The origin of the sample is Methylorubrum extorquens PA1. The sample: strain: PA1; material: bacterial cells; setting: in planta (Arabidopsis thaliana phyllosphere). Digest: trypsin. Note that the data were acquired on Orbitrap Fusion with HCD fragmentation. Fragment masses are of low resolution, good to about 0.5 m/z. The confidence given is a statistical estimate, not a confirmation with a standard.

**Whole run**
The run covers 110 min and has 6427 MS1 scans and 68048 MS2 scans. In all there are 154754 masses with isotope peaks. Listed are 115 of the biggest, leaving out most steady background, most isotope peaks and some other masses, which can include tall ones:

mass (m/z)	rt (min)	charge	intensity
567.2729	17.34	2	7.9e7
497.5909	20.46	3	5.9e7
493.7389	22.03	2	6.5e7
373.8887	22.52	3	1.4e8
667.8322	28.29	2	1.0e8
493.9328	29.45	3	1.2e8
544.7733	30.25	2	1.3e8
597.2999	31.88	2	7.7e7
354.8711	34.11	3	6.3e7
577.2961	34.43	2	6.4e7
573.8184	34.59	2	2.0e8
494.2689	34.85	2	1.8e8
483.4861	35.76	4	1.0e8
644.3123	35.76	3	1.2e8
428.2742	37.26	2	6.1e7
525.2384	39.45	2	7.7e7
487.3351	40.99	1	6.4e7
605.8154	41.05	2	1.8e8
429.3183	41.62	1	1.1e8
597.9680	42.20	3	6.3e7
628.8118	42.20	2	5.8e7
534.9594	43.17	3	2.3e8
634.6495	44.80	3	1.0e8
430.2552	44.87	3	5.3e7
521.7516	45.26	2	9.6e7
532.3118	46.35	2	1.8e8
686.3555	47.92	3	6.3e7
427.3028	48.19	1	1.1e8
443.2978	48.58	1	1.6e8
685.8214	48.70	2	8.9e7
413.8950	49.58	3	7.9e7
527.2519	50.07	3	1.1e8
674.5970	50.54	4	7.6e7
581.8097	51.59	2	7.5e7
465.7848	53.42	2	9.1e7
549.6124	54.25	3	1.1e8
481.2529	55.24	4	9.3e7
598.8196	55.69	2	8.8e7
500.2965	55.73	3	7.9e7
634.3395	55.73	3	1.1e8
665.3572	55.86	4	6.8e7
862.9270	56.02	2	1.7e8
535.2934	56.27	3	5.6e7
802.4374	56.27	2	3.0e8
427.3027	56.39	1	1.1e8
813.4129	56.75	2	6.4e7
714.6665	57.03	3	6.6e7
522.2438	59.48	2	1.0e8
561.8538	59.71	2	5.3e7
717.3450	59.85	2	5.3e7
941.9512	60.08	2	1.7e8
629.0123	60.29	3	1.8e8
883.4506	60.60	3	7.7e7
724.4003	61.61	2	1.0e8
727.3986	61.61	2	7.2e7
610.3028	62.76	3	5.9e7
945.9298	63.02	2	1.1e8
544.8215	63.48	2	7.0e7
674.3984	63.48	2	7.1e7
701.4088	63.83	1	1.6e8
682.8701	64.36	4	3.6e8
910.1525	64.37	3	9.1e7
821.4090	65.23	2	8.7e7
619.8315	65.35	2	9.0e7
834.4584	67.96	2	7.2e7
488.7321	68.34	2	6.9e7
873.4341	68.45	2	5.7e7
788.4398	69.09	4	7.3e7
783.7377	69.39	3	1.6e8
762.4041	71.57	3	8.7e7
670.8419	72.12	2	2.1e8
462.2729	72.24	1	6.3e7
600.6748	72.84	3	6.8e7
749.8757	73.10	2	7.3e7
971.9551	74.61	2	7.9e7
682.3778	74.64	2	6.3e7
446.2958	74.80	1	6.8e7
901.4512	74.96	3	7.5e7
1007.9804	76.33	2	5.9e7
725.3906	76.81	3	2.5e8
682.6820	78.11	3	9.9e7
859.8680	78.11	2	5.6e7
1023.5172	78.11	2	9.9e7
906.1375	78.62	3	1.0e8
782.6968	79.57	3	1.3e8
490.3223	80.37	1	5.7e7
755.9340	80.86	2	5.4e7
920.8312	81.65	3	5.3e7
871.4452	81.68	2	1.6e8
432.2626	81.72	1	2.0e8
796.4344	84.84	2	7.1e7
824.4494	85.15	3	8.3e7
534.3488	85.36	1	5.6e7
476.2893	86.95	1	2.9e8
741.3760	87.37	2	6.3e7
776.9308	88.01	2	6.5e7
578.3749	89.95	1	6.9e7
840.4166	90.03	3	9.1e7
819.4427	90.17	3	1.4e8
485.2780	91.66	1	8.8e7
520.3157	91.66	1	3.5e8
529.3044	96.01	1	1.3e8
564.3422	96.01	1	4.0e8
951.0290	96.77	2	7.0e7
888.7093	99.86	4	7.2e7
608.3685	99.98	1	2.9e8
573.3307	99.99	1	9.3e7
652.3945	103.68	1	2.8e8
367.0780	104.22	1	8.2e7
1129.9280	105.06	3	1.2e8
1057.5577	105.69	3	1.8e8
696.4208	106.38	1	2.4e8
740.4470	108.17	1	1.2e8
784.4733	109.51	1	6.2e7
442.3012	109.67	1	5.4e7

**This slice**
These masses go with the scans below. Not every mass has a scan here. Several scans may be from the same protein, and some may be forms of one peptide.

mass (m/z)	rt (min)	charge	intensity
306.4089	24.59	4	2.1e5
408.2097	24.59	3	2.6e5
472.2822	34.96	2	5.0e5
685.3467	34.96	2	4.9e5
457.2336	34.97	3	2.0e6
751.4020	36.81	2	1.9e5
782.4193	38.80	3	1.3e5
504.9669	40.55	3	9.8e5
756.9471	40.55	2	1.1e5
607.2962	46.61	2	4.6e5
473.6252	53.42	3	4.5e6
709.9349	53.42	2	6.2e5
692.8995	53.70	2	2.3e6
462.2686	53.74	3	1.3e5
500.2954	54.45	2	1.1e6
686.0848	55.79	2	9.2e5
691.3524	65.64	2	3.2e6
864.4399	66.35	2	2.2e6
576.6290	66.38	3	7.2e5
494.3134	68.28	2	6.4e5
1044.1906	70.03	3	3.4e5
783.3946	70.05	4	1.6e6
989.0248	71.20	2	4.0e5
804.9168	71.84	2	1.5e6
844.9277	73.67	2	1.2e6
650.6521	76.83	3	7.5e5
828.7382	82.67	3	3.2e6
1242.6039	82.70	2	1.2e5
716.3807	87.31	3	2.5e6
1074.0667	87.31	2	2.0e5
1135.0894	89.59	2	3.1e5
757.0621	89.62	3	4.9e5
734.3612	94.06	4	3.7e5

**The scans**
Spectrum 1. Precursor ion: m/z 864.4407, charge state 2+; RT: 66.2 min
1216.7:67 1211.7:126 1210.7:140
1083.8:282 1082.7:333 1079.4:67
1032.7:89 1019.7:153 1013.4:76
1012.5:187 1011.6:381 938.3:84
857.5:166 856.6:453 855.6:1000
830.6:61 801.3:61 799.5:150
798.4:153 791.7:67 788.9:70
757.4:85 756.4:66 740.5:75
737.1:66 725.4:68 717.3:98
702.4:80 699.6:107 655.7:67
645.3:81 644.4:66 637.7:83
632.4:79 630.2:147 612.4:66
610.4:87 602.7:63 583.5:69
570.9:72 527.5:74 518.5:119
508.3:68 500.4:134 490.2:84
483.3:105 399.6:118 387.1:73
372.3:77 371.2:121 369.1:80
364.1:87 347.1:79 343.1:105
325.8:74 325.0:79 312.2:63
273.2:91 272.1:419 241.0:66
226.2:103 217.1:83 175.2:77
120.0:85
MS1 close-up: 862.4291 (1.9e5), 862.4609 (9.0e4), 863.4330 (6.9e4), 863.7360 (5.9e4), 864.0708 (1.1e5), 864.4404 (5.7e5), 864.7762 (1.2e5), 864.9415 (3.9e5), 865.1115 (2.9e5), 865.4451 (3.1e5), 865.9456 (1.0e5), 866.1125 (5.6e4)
Proposed peptide: TDTSLQAGVGPGSWVPR
Estimated confidence: confident
Protein: a variant or close relative of Photosynthetic reaction center subunit H (puhA, A0AAX3WH82, Methylorubrum extorquens)
Peak annotations: 175.2 (y1); 217.1 (b2); 272.1 (y2); 371.2 (y3); 387.1 (b4-18); 490.2 (a5); 500.4 (b5-18); 518.5 (b5); 644.4 (y5); 717.3 (b7); 757.4 (b8-17); 798.4 (y7); 1011.6 (y10); 1012.5 (y10 iso1); 1082.7 (y11); 1083.8 (y11 iso1); 1210.7 (y12); 1211.7 (y12 iso1)

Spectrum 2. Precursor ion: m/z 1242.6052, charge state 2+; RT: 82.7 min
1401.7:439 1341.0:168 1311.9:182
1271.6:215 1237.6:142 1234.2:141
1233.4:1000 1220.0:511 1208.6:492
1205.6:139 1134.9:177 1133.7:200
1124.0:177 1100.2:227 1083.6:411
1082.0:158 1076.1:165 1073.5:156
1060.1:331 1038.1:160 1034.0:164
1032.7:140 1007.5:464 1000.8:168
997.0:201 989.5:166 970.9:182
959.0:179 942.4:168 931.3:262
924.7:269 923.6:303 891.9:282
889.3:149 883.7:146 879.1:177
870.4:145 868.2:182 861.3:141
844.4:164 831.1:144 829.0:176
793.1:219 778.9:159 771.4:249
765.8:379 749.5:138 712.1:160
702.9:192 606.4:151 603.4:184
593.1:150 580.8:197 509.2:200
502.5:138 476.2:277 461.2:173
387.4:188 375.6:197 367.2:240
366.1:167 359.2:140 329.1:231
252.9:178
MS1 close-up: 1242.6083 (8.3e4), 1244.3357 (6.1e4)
Proposed peptide: VADAFVVHEDGPNPIGMAVFGADR
Estimated confidence: probable
Protein: Photosynthetic reaction center subunit H (puhA, A0AAX3WH82, Methylorubrum extorquens)
Peak annotations: 329.1 (a4); 603.4 (b6); 923.6 (y9); 1083.6 (b10); 1100.2 (y21^2); 1133.7 (y11); 1233.4 (prec-18^2); 1237.6 (b12); 1401.7 (y14)

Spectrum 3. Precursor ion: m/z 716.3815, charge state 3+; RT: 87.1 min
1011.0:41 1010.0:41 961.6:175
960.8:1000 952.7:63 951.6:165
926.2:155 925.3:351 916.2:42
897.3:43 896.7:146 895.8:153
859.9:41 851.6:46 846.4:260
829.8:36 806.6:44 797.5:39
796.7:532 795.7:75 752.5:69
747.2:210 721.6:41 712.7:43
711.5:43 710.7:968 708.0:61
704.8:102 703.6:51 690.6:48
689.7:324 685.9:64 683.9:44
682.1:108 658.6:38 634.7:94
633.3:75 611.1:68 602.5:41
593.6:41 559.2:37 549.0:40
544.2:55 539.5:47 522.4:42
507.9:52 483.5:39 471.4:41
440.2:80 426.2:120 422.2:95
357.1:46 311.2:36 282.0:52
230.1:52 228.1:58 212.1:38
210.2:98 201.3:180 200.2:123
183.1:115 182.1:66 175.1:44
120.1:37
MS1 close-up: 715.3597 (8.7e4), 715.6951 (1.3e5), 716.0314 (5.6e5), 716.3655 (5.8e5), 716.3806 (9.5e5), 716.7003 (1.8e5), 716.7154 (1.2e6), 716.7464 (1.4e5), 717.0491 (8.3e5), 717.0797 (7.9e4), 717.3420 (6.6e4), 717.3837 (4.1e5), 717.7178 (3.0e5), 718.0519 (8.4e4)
Proposed peptide: QVAGTVVDLWLDRGESFVR
Estimated confidence: confident
Protein: Photosynthetic reaction center subunit H (puhA, A0AAX3WH82, Methylorubrum extorquens)
Peak annotations: 120.1 (immonium F); 175.1 (y1); 200.2 (a2); 210.2 (b2-18); 228.1 (b2); 422.2 (y10^3); 440.2 (b5-17); 689.7 (y11^2); 710.7 (prec-18^3); 747.2 (y12^2 or b14-18^2); 796.7 (y13^2); 846.4 (y14^2); 925.3 (y16^2); 951.6 (y17-18^2); 960.8 (y17^2); 1010.0 (y18^2)

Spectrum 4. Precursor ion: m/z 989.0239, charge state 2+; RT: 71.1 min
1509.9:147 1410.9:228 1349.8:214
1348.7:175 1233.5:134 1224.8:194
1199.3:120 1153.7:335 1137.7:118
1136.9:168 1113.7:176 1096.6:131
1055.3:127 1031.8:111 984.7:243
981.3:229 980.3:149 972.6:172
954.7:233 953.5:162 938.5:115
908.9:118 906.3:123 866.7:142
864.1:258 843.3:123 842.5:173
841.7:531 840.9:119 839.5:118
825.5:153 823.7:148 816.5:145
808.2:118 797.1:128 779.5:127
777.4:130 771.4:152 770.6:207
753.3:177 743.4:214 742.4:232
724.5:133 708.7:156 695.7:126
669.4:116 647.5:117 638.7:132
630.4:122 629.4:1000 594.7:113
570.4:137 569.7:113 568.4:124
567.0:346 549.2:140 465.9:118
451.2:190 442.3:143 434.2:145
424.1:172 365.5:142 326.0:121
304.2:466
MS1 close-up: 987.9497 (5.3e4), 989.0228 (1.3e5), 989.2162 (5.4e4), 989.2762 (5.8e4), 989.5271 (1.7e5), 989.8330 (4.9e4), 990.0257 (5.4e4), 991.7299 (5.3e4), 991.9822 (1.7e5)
Proposed peptide: (pyro)-QNNKVDAAAQIVIPIDER
Estimated confidence: confident
Protein: Energy-dependent translational throttle protein EttA (ettA, A0A1S1P0Y7, Methylorubrum extorquens)
Peak annotations: 304.2 (y2); 451.2 (b4-17); 549.2 (b5-18); 567.0 (b5); 629.4 (y5); 630.4 (y5 iso1); 724.5 (y6-18); 742.4 (y6); 753.3 (b7); 841.7 (y7); 954.7 (y8); 980.3 (prec-18^2); 1153.7 (y10); 1224.8 (y11); 1348.7 (b13); 1410.9 (y13); 1509.9 (y14)

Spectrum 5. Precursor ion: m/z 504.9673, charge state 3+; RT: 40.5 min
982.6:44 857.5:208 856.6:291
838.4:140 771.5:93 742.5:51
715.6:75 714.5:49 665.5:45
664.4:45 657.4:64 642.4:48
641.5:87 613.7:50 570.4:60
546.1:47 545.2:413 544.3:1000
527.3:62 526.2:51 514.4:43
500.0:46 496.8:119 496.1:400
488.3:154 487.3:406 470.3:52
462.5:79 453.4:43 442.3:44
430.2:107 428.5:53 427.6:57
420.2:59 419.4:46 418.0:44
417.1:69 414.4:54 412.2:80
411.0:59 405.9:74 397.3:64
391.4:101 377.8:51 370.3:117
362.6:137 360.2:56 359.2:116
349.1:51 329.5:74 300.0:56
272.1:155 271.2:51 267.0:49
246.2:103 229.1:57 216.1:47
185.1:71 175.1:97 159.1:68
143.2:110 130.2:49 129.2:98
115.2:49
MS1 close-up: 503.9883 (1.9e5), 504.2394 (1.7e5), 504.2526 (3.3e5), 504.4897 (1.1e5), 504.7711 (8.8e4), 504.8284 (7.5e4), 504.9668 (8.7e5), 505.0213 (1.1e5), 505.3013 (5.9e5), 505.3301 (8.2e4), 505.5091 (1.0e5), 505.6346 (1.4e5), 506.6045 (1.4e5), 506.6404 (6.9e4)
Proposed peptide: KALVTGATGGLGGAIAR
Estimated confidence: confident
Protein: 3-oxoacyl-[acyl-carrier-protein] reductase (fabG, A0A1P8QKX0, Methylorubrum extorquens)
Peak annotations: 175.1 (y1); 246.2 (y2); 359.2 (y3); 362.6 (b8-18^2); 391.4 (b9-18^2); 430.2 (y4); 470.3 (y5-17); 487.3 (y5); 488.3 (y5 iso1); 527.3 (y6-17); 544.3 (y6); 545.2 (y6 iso1); 570.4 (b6); 641.5 (b7); 642.4 (b7 iso1); 714.5 (y8); 742.5 (b8); 771.5 (y9); 838.4 (b10-18); 856.6 (b10); 982.6 (y12-18)

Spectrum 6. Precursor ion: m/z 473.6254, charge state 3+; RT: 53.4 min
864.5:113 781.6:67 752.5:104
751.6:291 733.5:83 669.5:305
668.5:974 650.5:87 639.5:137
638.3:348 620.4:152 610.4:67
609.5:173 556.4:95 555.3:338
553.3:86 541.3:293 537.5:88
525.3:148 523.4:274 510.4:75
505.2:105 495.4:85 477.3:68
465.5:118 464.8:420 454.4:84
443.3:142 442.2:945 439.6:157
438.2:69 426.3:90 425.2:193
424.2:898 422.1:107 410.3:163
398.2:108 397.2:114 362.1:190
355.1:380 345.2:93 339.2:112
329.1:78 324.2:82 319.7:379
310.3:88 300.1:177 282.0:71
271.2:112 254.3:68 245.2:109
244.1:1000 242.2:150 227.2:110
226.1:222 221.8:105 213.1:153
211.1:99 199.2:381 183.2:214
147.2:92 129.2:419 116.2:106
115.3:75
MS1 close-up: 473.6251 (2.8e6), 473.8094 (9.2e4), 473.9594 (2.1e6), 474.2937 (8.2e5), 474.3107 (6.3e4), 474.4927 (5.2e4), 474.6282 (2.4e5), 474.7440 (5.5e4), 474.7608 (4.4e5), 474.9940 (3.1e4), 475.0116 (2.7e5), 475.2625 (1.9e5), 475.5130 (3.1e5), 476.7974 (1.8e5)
Proposed peptide: LKSPDPILIPTPK
Estimated confidence: confident
Protein: Photosynthetic reaction center subunit H (puhA, A0AAX3WH82, Methylorubrum extorquens)
Peak annotations: 129.2 (y1-18); 147.2 (y1); 221.8 (y4^2); 226.1 (y2-18); 242.2 (b2); 244.1 (y2); 271.2 (b5^2); 319.7 (b6^2); 329.1 (b3); 345.2 (y3); 442.2 (y4); 443.3 (y4 iso1); 541.3 (b5); 555.3 (y5); 556.4 (y5 iso1); 620.4 (b6-18); 638.3 (b6); 639.5 (b6 iso1); 668.5 (y6); 669.5 (y6 iso1); 751.6 (b7); 752.5 (b7 iso1); 781.6 (y7); 864.5 (b8)

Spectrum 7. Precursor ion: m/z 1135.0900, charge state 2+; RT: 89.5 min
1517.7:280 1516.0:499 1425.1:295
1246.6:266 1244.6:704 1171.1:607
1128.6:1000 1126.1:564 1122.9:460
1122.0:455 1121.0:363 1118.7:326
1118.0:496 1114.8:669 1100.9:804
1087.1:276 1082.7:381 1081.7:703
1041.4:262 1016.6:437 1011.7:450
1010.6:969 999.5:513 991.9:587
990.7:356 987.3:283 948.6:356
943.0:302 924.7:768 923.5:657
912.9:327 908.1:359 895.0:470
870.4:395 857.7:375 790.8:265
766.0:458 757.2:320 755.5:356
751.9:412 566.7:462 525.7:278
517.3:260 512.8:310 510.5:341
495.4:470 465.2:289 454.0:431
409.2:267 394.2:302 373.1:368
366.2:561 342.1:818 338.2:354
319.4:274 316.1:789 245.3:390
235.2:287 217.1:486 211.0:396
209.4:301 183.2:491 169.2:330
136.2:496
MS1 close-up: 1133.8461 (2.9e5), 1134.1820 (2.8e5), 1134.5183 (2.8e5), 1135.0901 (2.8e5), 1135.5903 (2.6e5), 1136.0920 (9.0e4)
Proposed peptide: IMAYFGAGTLYASPARQEPIL
Estimated confidence: probable
Protein: Photosynthetic reaction center subunit H (puhA, A0AAX3WH82, Methylorubrum extorquens)
Peak annotations: 136.2 (immonium Y); 217.1 (a2); 245.3 (y2); 316.1 (b3); 342.1 (y3); 755.5 (y6); 923.5 (y8); 1010.6 (y9); 1011.7 (y9 iso1); 1081.7 (y10); 1082.7 (y10 iso1); 1126.1 (prec-18^2); 1244.6 (y11); 1516.0 (y14)

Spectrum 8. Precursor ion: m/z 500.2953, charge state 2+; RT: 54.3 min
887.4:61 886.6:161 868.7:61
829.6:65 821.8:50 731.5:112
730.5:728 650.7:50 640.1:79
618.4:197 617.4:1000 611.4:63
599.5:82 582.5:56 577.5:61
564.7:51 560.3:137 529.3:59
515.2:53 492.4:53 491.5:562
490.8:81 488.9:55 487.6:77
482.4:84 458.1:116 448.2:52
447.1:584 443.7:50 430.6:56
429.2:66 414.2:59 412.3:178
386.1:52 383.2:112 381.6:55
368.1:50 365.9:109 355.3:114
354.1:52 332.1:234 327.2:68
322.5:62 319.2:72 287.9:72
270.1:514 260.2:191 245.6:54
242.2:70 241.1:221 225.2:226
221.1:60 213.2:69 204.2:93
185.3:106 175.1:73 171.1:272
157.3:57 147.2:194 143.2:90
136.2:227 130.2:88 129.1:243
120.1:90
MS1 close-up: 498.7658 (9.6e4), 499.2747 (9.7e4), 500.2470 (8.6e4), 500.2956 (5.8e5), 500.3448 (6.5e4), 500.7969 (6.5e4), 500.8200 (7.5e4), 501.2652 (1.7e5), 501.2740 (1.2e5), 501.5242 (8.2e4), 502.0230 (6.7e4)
Proposed peptide: IGVLGIN(deam)GAGK
Estimated confidence: confident
Protein: Energy-dependent translational throttle protein EttA (ettA, A0A1S1P0Y7, Methylorubrum extorquens)
Peak annotations: 129.1 (y1-18); 143.2 (a2); 147.2 (y1); 171.1 (b2); 204.2 (y2); 270.1 (b3); 332.1 (y4); 355.3 (a4); 365.9 (y8^2); 383.2 (b4); 429.2 (y5-18); 447.1 (y5); 448.2 (y5 iso1); 491.5 (prec-18^2); 560.3 (y6); 617.4 (y7); 618.4 (y7 iso1); 730.5 (y8); 731.5 (y8 iso1); 829.6 (y9); 886.6 (y10)

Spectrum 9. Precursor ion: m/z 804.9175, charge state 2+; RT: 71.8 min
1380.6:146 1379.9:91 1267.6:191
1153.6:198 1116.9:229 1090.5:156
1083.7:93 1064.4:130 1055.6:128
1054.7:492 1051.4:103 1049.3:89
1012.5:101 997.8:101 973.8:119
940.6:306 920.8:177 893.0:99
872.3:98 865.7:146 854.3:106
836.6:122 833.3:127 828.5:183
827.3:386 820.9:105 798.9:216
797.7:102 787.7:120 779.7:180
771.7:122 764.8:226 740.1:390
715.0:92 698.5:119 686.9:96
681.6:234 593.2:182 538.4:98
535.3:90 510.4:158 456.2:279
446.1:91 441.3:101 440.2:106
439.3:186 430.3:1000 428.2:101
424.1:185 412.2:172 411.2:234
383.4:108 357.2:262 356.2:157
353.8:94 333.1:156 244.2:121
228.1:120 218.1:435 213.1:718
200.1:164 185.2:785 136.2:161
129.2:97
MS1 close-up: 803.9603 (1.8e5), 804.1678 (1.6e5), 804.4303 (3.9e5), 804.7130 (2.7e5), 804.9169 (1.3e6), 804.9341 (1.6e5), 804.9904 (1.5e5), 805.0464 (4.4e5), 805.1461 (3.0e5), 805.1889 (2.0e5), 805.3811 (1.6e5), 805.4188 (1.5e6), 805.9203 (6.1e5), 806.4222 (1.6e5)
Proposed peptide: VLENVNLSFYPDAK
Estimated confidence: confident
Protein: Energy-dependent translational throttle protein EttA (ettA, A0A1S1P0Y7, Methylorubrum extorquens)
Peak annotations: 136.2 (immonium Y); 185.2 (a2); 200.1 (y2-18); 213.1 (b2); 218.1 (y2); 333.1 (y3); 428.2 (a4); 430.3 (y4); 456.2 (b4); 593.2 (y5); 827.3 (y7); 828.5 (y7 iso1); 940.6 (y8); 1054.7 (y9); 1055.6 (y9 iso1); 1153.6 (y10); 1267.6 (y11)

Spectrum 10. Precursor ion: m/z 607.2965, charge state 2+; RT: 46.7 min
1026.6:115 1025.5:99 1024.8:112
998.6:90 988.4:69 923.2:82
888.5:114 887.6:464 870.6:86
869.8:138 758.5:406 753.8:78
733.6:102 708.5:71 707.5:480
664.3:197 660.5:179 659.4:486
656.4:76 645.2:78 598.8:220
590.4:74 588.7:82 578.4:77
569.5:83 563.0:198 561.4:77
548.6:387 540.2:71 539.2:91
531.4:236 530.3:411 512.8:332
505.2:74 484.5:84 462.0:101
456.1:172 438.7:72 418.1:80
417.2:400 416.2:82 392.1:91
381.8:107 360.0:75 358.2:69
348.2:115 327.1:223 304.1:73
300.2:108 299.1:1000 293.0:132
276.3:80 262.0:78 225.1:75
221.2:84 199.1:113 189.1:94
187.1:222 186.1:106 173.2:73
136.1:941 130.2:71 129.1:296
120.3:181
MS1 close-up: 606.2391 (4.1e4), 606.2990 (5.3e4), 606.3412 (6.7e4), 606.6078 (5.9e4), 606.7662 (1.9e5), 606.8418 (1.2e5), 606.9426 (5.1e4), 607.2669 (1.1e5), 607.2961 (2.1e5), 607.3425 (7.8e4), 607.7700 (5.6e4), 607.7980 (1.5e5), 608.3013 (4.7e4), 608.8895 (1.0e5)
Proposed peptide: YYEVELGAGGR
Estimated confidence: confident
Protein: Photosynthetic reaction center subunit H (puhA, A0AAX3WH82, Methylorubrum extorquens)
Peak annotations: 299.1 (a2); 327.1 (b2); 360.0 (y4); 417.2 (y5); 418.1 (y5 iso1); 456.1 (b3); 530.3 (y6); 656.4 (a5); 659.4 (y7); 660.5 (y7 iso1); 758.5 (y8); 887.6 (y9); 888.5 (y9 iso1)

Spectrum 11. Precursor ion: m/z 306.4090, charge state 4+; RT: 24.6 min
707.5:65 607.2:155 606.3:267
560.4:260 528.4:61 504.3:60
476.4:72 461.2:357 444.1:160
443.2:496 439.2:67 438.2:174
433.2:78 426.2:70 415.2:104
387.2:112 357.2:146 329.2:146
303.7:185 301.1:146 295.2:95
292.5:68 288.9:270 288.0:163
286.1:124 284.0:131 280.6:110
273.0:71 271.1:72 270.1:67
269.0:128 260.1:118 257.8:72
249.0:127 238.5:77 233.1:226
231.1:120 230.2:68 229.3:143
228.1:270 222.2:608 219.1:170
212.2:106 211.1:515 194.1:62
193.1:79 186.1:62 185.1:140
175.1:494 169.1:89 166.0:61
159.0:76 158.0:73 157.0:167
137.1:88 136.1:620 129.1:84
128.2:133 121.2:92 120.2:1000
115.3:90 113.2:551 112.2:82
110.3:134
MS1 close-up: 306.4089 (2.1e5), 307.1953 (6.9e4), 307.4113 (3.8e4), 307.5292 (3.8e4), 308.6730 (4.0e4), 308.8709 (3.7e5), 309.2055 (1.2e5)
Proposed peptide: AREFIYHMR
Estimated confidence: confident
Protein: Energy-dependent translational throttle protein EttA (ettA, A0A1S1P0Y7, Methylorubrum extorquens)
Peak annotations: 120.2 (immonium F); 136.1 (immonium Y); 175.1 (y1); 211.1 (b2-17); 222.2 (y3^2); 228.1 (b2); 303.7 (y4^2); 329.2 (a3); 357.2 (b3); 426.2 (y3-17); 443.2 (y3); 444.1 (y3 iso1); 504.3 (b4); 606.3 (y4)

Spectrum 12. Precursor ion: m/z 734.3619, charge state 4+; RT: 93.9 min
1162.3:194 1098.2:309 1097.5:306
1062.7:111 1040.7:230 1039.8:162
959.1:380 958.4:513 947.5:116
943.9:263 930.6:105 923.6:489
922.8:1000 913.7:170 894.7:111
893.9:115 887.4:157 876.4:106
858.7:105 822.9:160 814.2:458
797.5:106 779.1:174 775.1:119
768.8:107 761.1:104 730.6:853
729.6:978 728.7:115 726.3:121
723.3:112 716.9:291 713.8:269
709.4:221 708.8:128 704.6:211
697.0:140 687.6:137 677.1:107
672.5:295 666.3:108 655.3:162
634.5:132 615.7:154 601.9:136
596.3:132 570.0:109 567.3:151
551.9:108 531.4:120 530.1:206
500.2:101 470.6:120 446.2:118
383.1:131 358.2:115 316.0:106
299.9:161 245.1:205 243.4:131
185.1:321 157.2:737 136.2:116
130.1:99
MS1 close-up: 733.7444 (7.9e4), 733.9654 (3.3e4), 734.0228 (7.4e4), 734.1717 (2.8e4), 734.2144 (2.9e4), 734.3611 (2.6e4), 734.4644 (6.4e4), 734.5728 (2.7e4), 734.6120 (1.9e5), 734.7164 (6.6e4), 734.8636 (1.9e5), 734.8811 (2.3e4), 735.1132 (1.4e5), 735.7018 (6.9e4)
Proposed peptide: ALEDALEDYAGC(cam)AVIISHDRWFLNR
Estimated confidence: confident
Protein: Energy-dependent translational throttle protein EttA (ettA, A0A1S1P0Y7, Methylorubrum extorquens)
Peak annotations: 136.2 (immonium Y); 157.2 (a2); 185.1 (b2); 446.2 (y6^2); 500.2 (b5); 672.5 (y10^2); 814.2 (y13^2); 893.9 (y14^2); 922.8 (y15^2); 958.4 (y16^2); 1039.8 (y17^2); 1097.5 (y18^2)

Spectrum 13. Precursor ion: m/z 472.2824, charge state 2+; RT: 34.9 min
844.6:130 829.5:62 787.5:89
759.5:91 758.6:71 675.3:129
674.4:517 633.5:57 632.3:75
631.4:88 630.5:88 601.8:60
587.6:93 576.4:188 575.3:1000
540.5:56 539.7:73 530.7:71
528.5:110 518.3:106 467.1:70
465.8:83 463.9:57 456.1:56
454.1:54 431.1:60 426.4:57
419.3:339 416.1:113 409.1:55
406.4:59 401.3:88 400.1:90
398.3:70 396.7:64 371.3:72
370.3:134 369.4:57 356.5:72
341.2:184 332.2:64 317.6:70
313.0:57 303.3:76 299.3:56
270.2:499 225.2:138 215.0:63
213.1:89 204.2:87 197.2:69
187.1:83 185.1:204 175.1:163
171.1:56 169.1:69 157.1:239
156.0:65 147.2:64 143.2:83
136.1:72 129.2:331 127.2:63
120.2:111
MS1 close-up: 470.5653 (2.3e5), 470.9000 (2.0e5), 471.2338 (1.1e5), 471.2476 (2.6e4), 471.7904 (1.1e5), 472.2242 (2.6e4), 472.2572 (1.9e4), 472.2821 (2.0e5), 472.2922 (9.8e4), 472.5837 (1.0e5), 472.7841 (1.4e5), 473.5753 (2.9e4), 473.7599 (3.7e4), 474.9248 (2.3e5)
Proposed peptide: VGLVGVSGAGK
Estimated confidence: confident
Protein: ABC transporter ATP-binding protein (KEC54_03640, A0A2N9AY46, Methylorubrum extorquens)
Peak annotations: 129.2 (a2 or y1-18); 147.2 (y1); 157.1 (b2); 187.1 (y2-17); 204.2 (y2); 270.2 (b3); 332.2 (y4); 341.2 (a4); 398.3 (a5); 419.3 (y5); 426.4 (b5); 518.3 (y6); 575.3 (y7); 576.4 (y7 iso1); 674.4 (y8); 675.3 (y8 iso1); 787.5 (y9); 844.6 (y10)

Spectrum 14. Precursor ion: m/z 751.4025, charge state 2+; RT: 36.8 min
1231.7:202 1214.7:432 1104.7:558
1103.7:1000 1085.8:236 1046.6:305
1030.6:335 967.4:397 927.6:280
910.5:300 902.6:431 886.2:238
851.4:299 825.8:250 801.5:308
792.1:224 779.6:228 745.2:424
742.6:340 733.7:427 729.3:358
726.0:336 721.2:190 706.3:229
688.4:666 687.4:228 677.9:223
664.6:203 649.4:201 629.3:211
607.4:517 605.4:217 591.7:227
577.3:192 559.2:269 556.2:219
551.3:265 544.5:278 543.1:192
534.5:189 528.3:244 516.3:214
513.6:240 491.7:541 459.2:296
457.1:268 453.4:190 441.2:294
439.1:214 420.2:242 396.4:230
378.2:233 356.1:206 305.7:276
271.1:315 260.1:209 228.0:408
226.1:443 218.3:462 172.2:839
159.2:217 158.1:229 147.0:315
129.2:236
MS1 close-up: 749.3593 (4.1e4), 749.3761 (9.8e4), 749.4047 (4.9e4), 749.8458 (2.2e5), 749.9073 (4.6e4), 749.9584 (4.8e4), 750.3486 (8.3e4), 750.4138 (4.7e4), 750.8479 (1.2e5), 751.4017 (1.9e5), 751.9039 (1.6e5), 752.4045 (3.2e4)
Proposed peptide: GNVQGGSTLTQQLAK
Estimated confidence: confident
Protein: PBP1A family penicillin-binding protein (KEC54_04640, A0AAX3WJL1, Methylorubrum extorquens)
Peak annotations: 129.2 (y1-18); 147.0 (y1); 172.2 (b2); 218.3 (y2); 271.1 (b3); 439.1 (b5-17); 441.2 (y4-18); 459.2 (y4); 688.4 (y6); 742.6 (prec-18^2); 801.5 (y7); 902.6 (y8); 1046.6 (y10); 1103.7 (y11); 1104.7 (y11 iso1); 1231.7 (y12)

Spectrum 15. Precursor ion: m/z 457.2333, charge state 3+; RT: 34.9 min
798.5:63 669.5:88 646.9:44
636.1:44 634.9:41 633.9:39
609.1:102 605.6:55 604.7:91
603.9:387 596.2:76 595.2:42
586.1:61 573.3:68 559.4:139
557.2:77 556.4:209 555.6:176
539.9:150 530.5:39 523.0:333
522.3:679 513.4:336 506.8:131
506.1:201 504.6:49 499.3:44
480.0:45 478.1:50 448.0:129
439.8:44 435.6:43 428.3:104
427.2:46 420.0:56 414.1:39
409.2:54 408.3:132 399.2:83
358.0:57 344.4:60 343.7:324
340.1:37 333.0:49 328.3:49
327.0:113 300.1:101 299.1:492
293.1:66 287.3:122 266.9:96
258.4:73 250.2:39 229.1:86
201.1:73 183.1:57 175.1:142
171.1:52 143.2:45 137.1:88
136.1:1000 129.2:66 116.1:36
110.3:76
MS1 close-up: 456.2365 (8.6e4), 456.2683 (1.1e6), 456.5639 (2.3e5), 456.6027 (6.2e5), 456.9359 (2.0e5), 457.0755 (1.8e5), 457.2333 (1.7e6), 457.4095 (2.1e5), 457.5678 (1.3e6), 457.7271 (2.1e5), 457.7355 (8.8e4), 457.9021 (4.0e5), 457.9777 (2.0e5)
Proposed peptide: YYEVELGAGGRR
Estimated confidence: confident
Protein: Photosynthetic reaction center subunit H (puhA, A0AAX3WH82, Methylorubrum extorquens)
Peak annotations: 136.1 (immonium Y); 175.1 (y1); 287.3 (y6^2); 299.1 (a2); 327.0 (b2); 343.7 (y7^2); 399.2 (b6^2 or y8-18^2); 408.3 (y8^2); 499.3 (y5-17); 513.4 (y10-18^2); 522.3 (y10^2); 573.3 (y6); 603.9 (y11^2)

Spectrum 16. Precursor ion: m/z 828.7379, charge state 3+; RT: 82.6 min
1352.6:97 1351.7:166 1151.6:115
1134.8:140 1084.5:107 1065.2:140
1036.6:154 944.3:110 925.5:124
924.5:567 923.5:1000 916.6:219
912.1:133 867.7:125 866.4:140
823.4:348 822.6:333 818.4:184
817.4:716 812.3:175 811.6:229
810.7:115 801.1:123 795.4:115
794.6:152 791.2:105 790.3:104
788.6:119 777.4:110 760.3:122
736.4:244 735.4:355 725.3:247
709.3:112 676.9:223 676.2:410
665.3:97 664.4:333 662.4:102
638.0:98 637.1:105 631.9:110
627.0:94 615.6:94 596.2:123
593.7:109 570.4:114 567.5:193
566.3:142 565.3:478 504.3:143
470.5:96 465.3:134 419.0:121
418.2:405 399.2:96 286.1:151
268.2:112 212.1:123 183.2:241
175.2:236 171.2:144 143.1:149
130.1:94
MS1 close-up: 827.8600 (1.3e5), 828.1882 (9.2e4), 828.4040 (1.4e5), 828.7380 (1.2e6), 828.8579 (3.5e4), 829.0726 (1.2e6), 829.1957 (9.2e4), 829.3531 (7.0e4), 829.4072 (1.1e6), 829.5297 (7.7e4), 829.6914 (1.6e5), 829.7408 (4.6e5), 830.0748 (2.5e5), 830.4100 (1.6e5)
Proposed peptide: VADAFVVHEDGPNPIGMAVFGADR
Estimated confidence: confident
Protein: Photosynthetic reaction center subunit H (puhA, A0AAX3WH82, Methylorubrum extorquens)
Peak annotations: 143.1 (a2); 171.2 (b2); 175.2 (y1); 268.2 (b3-18); 286.1 (b3); 418.2 (y4); 419.0 (y4 iso1); 504.3 (b5); 565.3 (y5); 566.3 (y5 iso1); 567.5 (y11^2); 664.4 (y6); 665.3 (y6 iso1); 676.2 (b13^2); 735.4 (y7); 801.1 (b16-18^2); 823.4 (y16^2); 866.4 (y8 or b17-18^2); 923.5 (y9); 924.5 (y9 iso1); 1036.6 (y10); 1351.7 (b13); 1352.6 (b13 iso1)

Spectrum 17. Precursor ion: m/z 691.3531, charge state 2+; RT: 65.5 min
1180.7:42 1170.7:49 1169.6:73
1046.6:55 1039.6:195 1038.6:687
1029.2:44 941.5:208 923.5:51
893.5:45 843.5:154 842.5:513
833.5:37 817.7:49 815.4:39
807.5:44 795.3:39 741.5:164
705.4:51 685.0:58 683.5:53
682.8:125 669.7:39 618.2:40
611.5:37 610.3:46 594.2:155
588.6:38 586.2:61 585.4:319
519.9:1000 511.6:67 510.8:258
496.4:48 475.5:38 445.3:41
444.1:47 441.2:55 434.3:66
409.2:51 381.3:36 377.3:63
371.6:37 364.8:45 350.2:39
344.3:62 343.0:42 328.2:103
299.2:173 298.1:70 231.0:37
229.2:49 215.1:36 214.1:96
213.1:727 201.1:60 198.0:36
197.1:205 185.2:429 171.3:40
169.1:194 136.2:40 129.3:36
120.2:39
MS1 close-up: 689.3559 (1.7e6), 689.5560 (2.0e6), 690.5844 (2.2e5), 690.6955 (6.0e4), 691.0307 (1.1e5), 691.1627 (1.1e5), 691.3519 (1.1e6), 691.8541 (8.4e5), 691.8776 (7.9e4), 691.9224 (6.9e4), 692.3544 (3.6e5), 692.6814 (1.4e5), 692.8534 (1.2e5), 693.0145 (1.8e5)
Proposed peptide: VLMPVTFC(cam)TTGR
Estimated confidence: confident
Protein: Photosynthetic reaction center subunit H (puhA, A0AAX3WH82, Methylorubrum extorquens)
Peak annotations: 120.2 (immonium F); 185.2 (a2); 213.1 (b2); 344.3 (b3); 434.3 (y4); 441.2 (b4); 510.8 (y9-18^2); 519.9 (y9^2); 585.4 (y10^2); 594.2 (y5); 741.5 (y6); 842.5 (y7); 843.5 (y7 iso1); 923.5 (y8-18); 941.5 (y8); 1038.6 (y9); 1039.6 (y9 iso1); 1169.6 (y10); 1170.7 (y10 iso1)

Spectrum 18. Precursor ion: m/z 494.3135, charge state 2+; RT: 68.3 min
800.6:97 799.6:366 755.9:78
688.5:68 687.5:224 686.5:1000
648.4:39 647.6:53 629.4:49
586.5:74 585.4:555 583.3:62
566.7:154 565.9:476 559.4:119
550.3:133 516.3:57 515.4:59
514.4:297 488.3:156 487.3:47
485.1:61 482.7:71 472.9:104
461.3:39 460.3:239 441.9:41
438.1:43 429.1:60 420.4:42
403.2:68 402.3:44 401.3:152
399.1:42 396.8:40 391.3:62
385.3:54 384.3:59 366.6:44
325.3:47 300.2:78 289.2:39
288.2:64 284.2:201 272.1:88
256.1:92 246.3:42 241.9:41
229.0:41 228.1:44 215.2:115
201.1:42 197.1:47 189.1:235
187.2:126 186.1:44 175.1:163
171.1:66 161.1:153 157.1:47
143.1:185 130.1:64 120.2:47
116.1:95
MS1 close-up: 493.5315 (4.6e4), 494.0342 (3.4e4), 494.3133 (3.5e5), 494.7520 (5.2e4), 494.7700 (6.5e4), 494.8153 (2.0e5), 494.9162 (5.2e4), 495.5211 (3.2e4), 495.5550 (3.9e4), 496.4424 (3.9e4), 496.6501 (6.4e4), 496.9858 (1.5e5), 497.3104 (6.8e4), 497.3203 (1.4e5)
Proposed peptide: STITALLLR
Estimated confidence: confident
Protein: ABC transporter ATP-binding protein (KEC54_03640, A0A2N9AY46, Methylorubrum extorquens)
Peak annotations: 157.1 (y1-18); 161.1 (a2); 171.1 (b2-18); 175.1 (y1); 189.1 (b2); 284.2 (b3-18); 288.2 (y2); 384.3 (y3-17); 401.3 (y3); 402.3 (y3 iso1); 403.2 (b4); 514.4 (y4); 515.4 (y4 iso1); 585.4 (y5); 586.5 (y5 iso1); 686.5 (y6); 687.5 (y6 iso1); 799.6 (y7); 800.6 (y7 iso1)

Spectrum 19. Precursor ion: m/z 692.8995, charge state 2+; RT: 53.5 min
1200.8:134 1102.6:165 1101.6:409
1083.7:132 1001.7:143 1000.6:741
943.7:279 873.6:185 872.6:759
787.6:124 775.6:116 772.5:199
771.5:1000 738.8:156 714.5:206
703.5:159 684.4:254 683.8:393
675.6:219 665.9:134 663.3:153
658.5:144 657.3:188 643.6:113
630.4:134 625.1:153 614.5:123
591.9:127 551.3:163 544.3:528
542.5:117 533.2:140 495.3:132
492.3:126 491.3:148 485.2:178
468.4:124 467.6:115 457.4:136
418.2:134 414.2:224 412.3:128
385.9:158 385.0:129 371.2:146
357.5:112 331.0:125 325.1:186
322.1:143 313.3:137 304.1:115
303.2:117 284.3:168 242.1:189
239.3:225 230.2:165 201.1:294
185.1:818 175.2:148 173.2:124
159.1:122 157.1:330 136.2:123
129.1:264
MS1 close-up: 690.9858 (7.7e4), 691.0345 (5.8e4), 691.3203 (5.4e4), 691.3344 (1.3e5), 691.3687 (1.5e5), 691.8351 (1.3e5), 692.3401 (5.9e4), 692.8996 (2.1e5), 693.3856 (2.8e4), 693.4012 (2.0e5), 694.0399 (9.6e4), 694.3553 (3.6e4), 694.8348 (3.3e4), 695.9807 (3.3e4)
Relative to scan 5, the neutral mass is about 128.10 Da lighter. Shared peaks include that scan's y1, y6, y8 and y9. Moved by the same mass: scan 5's b8 to 614.5 (b7 here).
Proposed peptide: ALVTGATGGLGGAIAR
Estimated confidence: confident
Protein: 3-oxoacyl-[acyl-carrier-protein] reductase (fabG, A0A1P8QKX0, Methylorubrum extorquens)
Peak annotations: 157.1 (a2); 175.2 (y1); 185.1 (b2); 284.3 (b3); 412.3 (y4-18); 495.3 (b6-18); 544.3 (y6); 551.3 (y13^2); 614.5 (b7); 657.3 (y7 or y15^2); 683.8 (prec-18^2); 714.5 (y8); 771.5 (y9); 772.5 (y9 iso1); 872.6 (y10); 873.6 (y10 iso1); 943.7 (y11); 1000.6 (y12); 1001.7 (y12 iso1); 1101.6 (y13); 1102.6 (y13 iso1); 1200.8 (y14)

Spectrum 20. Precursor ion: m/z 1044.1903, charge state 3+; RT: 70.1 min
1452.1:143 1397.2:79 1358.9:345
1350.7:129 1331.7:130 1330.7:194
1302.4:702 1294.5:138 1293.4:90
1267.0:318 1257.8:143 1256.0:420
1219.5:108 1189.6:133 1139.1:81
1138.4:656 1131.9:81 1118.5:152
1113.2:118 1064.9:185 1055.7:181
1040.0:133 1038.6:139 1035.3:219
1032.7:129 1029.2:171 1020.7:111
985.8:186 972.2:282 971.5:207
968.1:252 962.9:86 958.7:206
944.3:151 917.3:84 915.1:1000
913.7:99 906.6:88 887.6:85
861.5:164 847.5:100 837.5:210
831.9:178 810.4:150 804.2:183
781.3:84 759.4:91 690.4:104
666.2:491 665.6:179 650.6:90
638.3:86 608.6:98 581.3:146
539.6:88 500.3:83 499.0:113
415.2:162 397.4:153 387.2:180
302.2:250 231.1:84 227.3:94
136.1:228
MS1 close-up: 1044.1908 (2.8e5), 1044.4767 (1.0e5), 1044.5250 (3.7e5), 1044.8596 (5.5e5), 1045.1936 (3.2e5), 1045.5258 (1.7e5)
Proposed peptide: TEALLAEQFADIPGTKDPDSVTLREEER
Estimated confidence: probable
Protein: a variant or close relative of Photosynthetic reaction center subunit H (puhA, A0AAX3WH82, Methylorubrum extorquens)
Peak annotations: 231.1 (b2); 302.2 (b3); 387.2 (a4); 415.2 (b4 or y3-18); 500.3 (a5); 666.2 (y11^2); 759.4 (y20^3); 915.1 (y16^2); 971.5 (y17^2); 1029.2 (y18^2); 1055.7 (y19-18^2); 1064.9 (y19^2); 1118.5 (y9); 1138.4 (y20^2); 1189.6 (b11); 1257.8 (y22-18^2); 1267.0 (y22^2); 1302.4 (y23^2); 1330.7 (y11); 1331.7 (y11 iso1); 1358.9 (y24^2)

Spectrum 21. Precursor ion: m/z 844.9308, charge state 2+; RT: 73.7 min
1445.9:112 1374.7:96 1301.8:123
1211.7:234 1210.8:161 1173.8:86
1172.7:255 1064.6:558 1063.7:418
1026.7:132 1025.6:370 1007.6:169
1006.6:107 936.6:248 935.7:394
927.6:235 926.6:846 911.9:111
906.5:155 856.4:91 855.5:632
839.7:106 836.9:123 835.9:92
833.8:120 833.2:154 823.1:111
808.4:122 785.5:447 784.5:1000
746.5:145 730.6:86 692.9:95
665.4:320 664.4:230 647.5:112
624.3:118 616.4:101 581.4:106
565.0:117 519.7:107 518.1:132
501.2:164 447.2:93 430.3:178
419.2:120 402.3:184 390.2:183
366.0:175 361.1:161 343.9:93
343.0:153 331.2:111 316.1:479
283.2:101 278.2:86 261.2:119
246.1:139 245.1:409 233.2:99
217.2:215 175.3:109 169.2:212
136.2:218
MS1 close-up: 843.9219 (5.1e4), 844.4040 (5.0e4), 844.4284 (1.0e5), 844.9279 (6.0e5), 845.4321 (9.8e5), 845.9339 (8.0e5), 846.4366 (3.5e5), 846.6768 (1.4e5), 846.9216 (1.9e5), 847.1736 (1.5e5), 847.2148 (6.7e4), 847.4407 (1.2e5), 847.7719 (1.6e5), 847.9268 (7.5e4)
Against scan 7, the neutral mass is about 580.32 Da lighter. Recurring here: that scan's b3. Shifted by that mass: scan 7's y6 to 175.3 (y1 here), y8 to 343.0 (y3 here), y9 to 430.3 (y4 here), y10 to 501.2 (y5 here), y11 to 664.4 (y6 here).
Proposed peptide: IMAYFGAGTLYASPAR
Estimated confidence: confident
Protein: Photosynthetic reaction center subunit H (puhA, A0AAX3WH82, Methylorubrum extorquens)
Peak annotations: 136.2 (immonium Y); 175.3 (y1); 217.2 (a2); 245.1 (b2); 316.1 (b3); 343.0 (y3); 430.3 (y4); 501.2 (y5); 647.5 (y6-17); 664.4 (y6); 665.4 (b6-18); 835.9 (prec-18^2); 935.7 (y9); 936.6 (y9 iso1); 1006.6 (y10); 1007.6 (b10-18); 1025.6 (b10); 1026.7 (b10 iso1); 1063.7 (y11); 1210.8 (y12)

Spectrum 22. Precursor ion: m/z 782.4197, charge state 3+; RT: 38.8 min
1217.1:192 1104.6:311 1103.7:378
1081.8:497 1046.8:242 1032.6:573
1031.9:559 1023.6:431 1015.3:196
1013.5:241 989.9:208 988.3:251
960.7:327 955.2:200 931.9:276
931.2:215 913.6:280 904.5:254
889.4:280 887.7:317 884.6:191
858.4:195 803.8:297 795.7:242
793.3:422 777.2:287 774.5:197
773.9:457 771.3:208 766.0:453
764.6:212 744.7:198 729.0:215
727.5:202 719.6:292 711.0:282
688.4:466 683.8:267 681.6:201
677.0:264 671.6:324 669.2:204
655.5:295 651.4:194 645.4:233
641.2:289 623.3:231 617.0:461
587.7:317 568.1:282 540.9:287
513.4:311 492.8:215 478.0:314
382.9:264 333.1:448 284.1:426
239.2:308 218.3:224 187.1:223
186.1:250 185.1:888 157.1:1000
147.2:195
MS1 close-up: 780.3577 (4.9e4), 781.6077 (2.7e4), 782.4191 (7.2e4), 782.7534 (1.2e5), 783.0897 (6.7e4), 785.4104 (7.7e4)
Relative to scan 14, the neutral mass is about 843.45 Da heavier. The peaks in common include that scan's y1, y6 and y11.
Proposed peptide: ALVSNSSGKGNVQGGSTLTQQLAK
Estimated confidence: confident
Protein: PBP1A family penicillin-binding protein (KEC54_04640, A0AAX3WJL1, Methylorubrum extorquens)
Peak annotations: 147.2 (y1); 157.1 (a2); 185.1 (b2); 284.1 (b3); 641.2 (b7-18 or b14-18^2); 688.4 (y6); 887.7 (y18^2); 931.2 (y19^2); 988.3 (y20^2); 1031.9 (y21^2); 1103.7 (y11); 1104.6 (y11 iso1)

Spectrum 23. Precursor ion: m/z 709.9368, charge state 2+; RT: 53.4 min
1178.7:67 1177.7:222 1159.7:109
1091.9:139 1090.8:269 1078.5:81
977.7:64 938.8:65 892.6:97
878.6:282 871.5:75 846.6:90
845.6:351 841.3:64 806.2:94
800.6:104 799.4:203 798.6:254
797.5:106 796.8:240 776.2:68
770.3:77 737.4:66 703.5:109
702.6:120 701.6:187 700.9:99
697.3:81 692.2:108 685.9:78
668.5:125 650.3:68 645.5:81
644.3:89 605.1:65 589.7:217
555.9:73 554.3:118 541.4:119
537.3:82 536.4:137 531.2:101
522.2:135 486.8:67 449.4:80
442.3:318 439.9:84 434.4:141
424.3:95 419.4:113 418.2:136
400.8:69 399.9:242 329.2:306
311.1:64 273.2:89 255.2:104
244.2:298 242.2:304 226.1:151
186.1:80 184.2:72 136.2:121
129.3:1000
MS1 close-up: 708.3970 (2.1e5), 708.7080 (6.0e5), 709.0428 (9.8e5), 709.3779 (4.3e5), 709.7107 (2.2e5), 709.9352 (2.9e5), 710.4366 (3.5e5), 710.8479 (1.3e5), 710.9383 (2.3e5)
The same neutral mass as scan 6, at another charge and at about the same time. The peaks in common include that scan's b2, b3, b5, y2, y4 and y6.
Proposed peptide: LKSPDPILIPTPK
Estimated confidence: confident
Protein: Photosynthetic reaction center subunit H (puhA, A0AAX3WH82, Methylorubrum extorquens)
Peak annotations: 226.1 (y2-18); 242.2 (b2); 244.2 (y2); 329.2 (b3); 424.3 (y4-18); 439.9 (y8^2); 442.3 (y4); 541.4 (b5); 668.5 (y6); 700.9 (prec-18^2); 878.6 (y8); 977.7 (b9); 1090.8 (y10); 1091.9 (y10 iso1); 1159.7 (y11-18); 1177.7 (y11); 1178.7 (y11 iso1)

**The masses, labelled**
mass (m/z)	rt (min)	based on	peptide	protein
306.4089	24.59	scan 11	AREFIYHMR	ettA
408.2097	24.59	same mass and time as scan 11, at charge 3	AREFIYHMR	ettA
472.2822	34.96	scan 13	VGLVGVSGAGK	ABC transporter ATP-binding protein (A0A2N9AY46)
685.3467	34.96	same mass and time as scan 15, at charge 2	YYEVELGAGGRR	puhA
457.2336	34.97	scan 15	YYEVELGAGGRR	puhA
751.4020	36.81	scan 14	GNVQGGSTLTQQLAK	PBP1A family penicillin-binding protein (A0AAX3WJL1)
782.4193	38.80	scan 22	ALVSNSSGKGNVQGGSTLTQQLAK	PBP1A family penicillin-binding protein (A0AAX3WJL1)
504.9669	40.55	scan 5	KALVTGATGGLGGAIAR	fabG
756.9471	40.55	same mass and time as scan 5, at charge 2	KALVTGATGGLGGAIAR	fabG
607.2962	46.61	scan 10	YYEVELGAGGR	puhA
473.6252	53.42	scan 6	LKSPDPILIPTPK	puhA
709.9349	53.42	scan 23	LKSPDPILIPTPK	puhA
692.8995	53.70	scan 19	ALVTGATGGLGGAIAR	fabG
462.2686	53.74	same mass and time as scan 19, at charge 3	ALVTGATGGLGGAIAR	fabG
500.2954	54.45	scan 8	IGVLGIN(deam)GAGK	ettA
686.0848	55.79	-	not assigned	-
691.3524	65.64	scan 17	VLMPVTFC(cam)TTGR	puhA
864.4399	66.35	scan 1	TDTSLQAGVGPGSWVPR	a variant or close relative of puhA
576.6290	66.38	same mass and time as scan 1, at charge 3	TDTSLQAGVGPGSWVPR	a variant or close relative of puhA
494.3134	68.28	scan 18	STITALLLR	ABC transporter ATP-binding protein (A0A2N9AY46)
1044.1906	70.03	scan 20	TEALLAEQFADIPGTKDPDSVTLREEER	a variant or close relative of puhA
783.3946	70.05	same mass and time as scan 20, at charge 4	TEALLAEQFADIPGTKDPDSVTLREEER	a variant or close relative of puhA
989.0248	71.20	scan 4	(pyro)-QNNKVDAAAQIVIPIDER	ettA
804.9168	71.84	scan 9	VLENVNLSFYPDAK	ettA
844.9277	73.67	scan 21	IMAYFGAGTLYASPAR	puhA
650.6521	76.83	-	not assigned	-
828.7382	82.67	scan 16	VADAFVVHEDGPNPIGMAVFGADR	puhA
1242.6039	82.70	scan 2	VADAFVVHEDGPNPIGMAVFGADR	puhA
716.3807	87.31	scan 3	QVAGTVVDLWLDRGESFVR	puhA
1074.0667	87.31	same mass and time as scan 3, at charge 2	QVAGTVVDLWLDRGESFVR	puhA
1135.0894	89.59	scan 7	IMAYFGAGTLYASPARQEPIL	puhA
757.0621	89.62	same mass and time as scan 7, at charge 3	IMAYFGAGTLYASPARQEPIL	puhA
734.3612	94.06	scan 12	ALEDALEDYAGC(cam)AVIISHDRWFLNR	ettA

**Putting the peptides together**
- Scans 1, 2, 3, 6, 7, 10, 15, 16, 17, 20, 21 and 23: 10 peptides of Photosynthetic reaction center subunit H (puhA, A0AAX3WH82, Methylorubrum extorquens) or of its close relatives.
- Scans 4, 8, 9, 11 and 12: 5 peptides of Energy-dependent translational throttle protein EttA (ettA, A0A1S1P0Y7, Methylorubrum extorquens). These scans cover residues 2-10, 22-46, 296-313 and 477-501 of its 550 residues.
- Scans 5 and 19: 2 peptides of 3-oxoacyl-[acyl-carrier-protein] reductase (fabG, A0A1P8QKX0, Methylorubrum extorquens). These scans cover residues 8-24 of its 246 residues.
- Scans 13 and 18: 2 peptides of ABC transporter ATP-binding protein (KEC54_03640, A0A2N9AY46, Methylorubrum extorquens). These scans cover residues 393-412 of its 618 residues.
- Scans 14 and 22: 2 peptides of PBP1A family penicillin-binding protein (KEC54_04640, A0AAX3WJL1, Methylorubrum extorquens). These scans cover residues 155-178 of its 765 residues.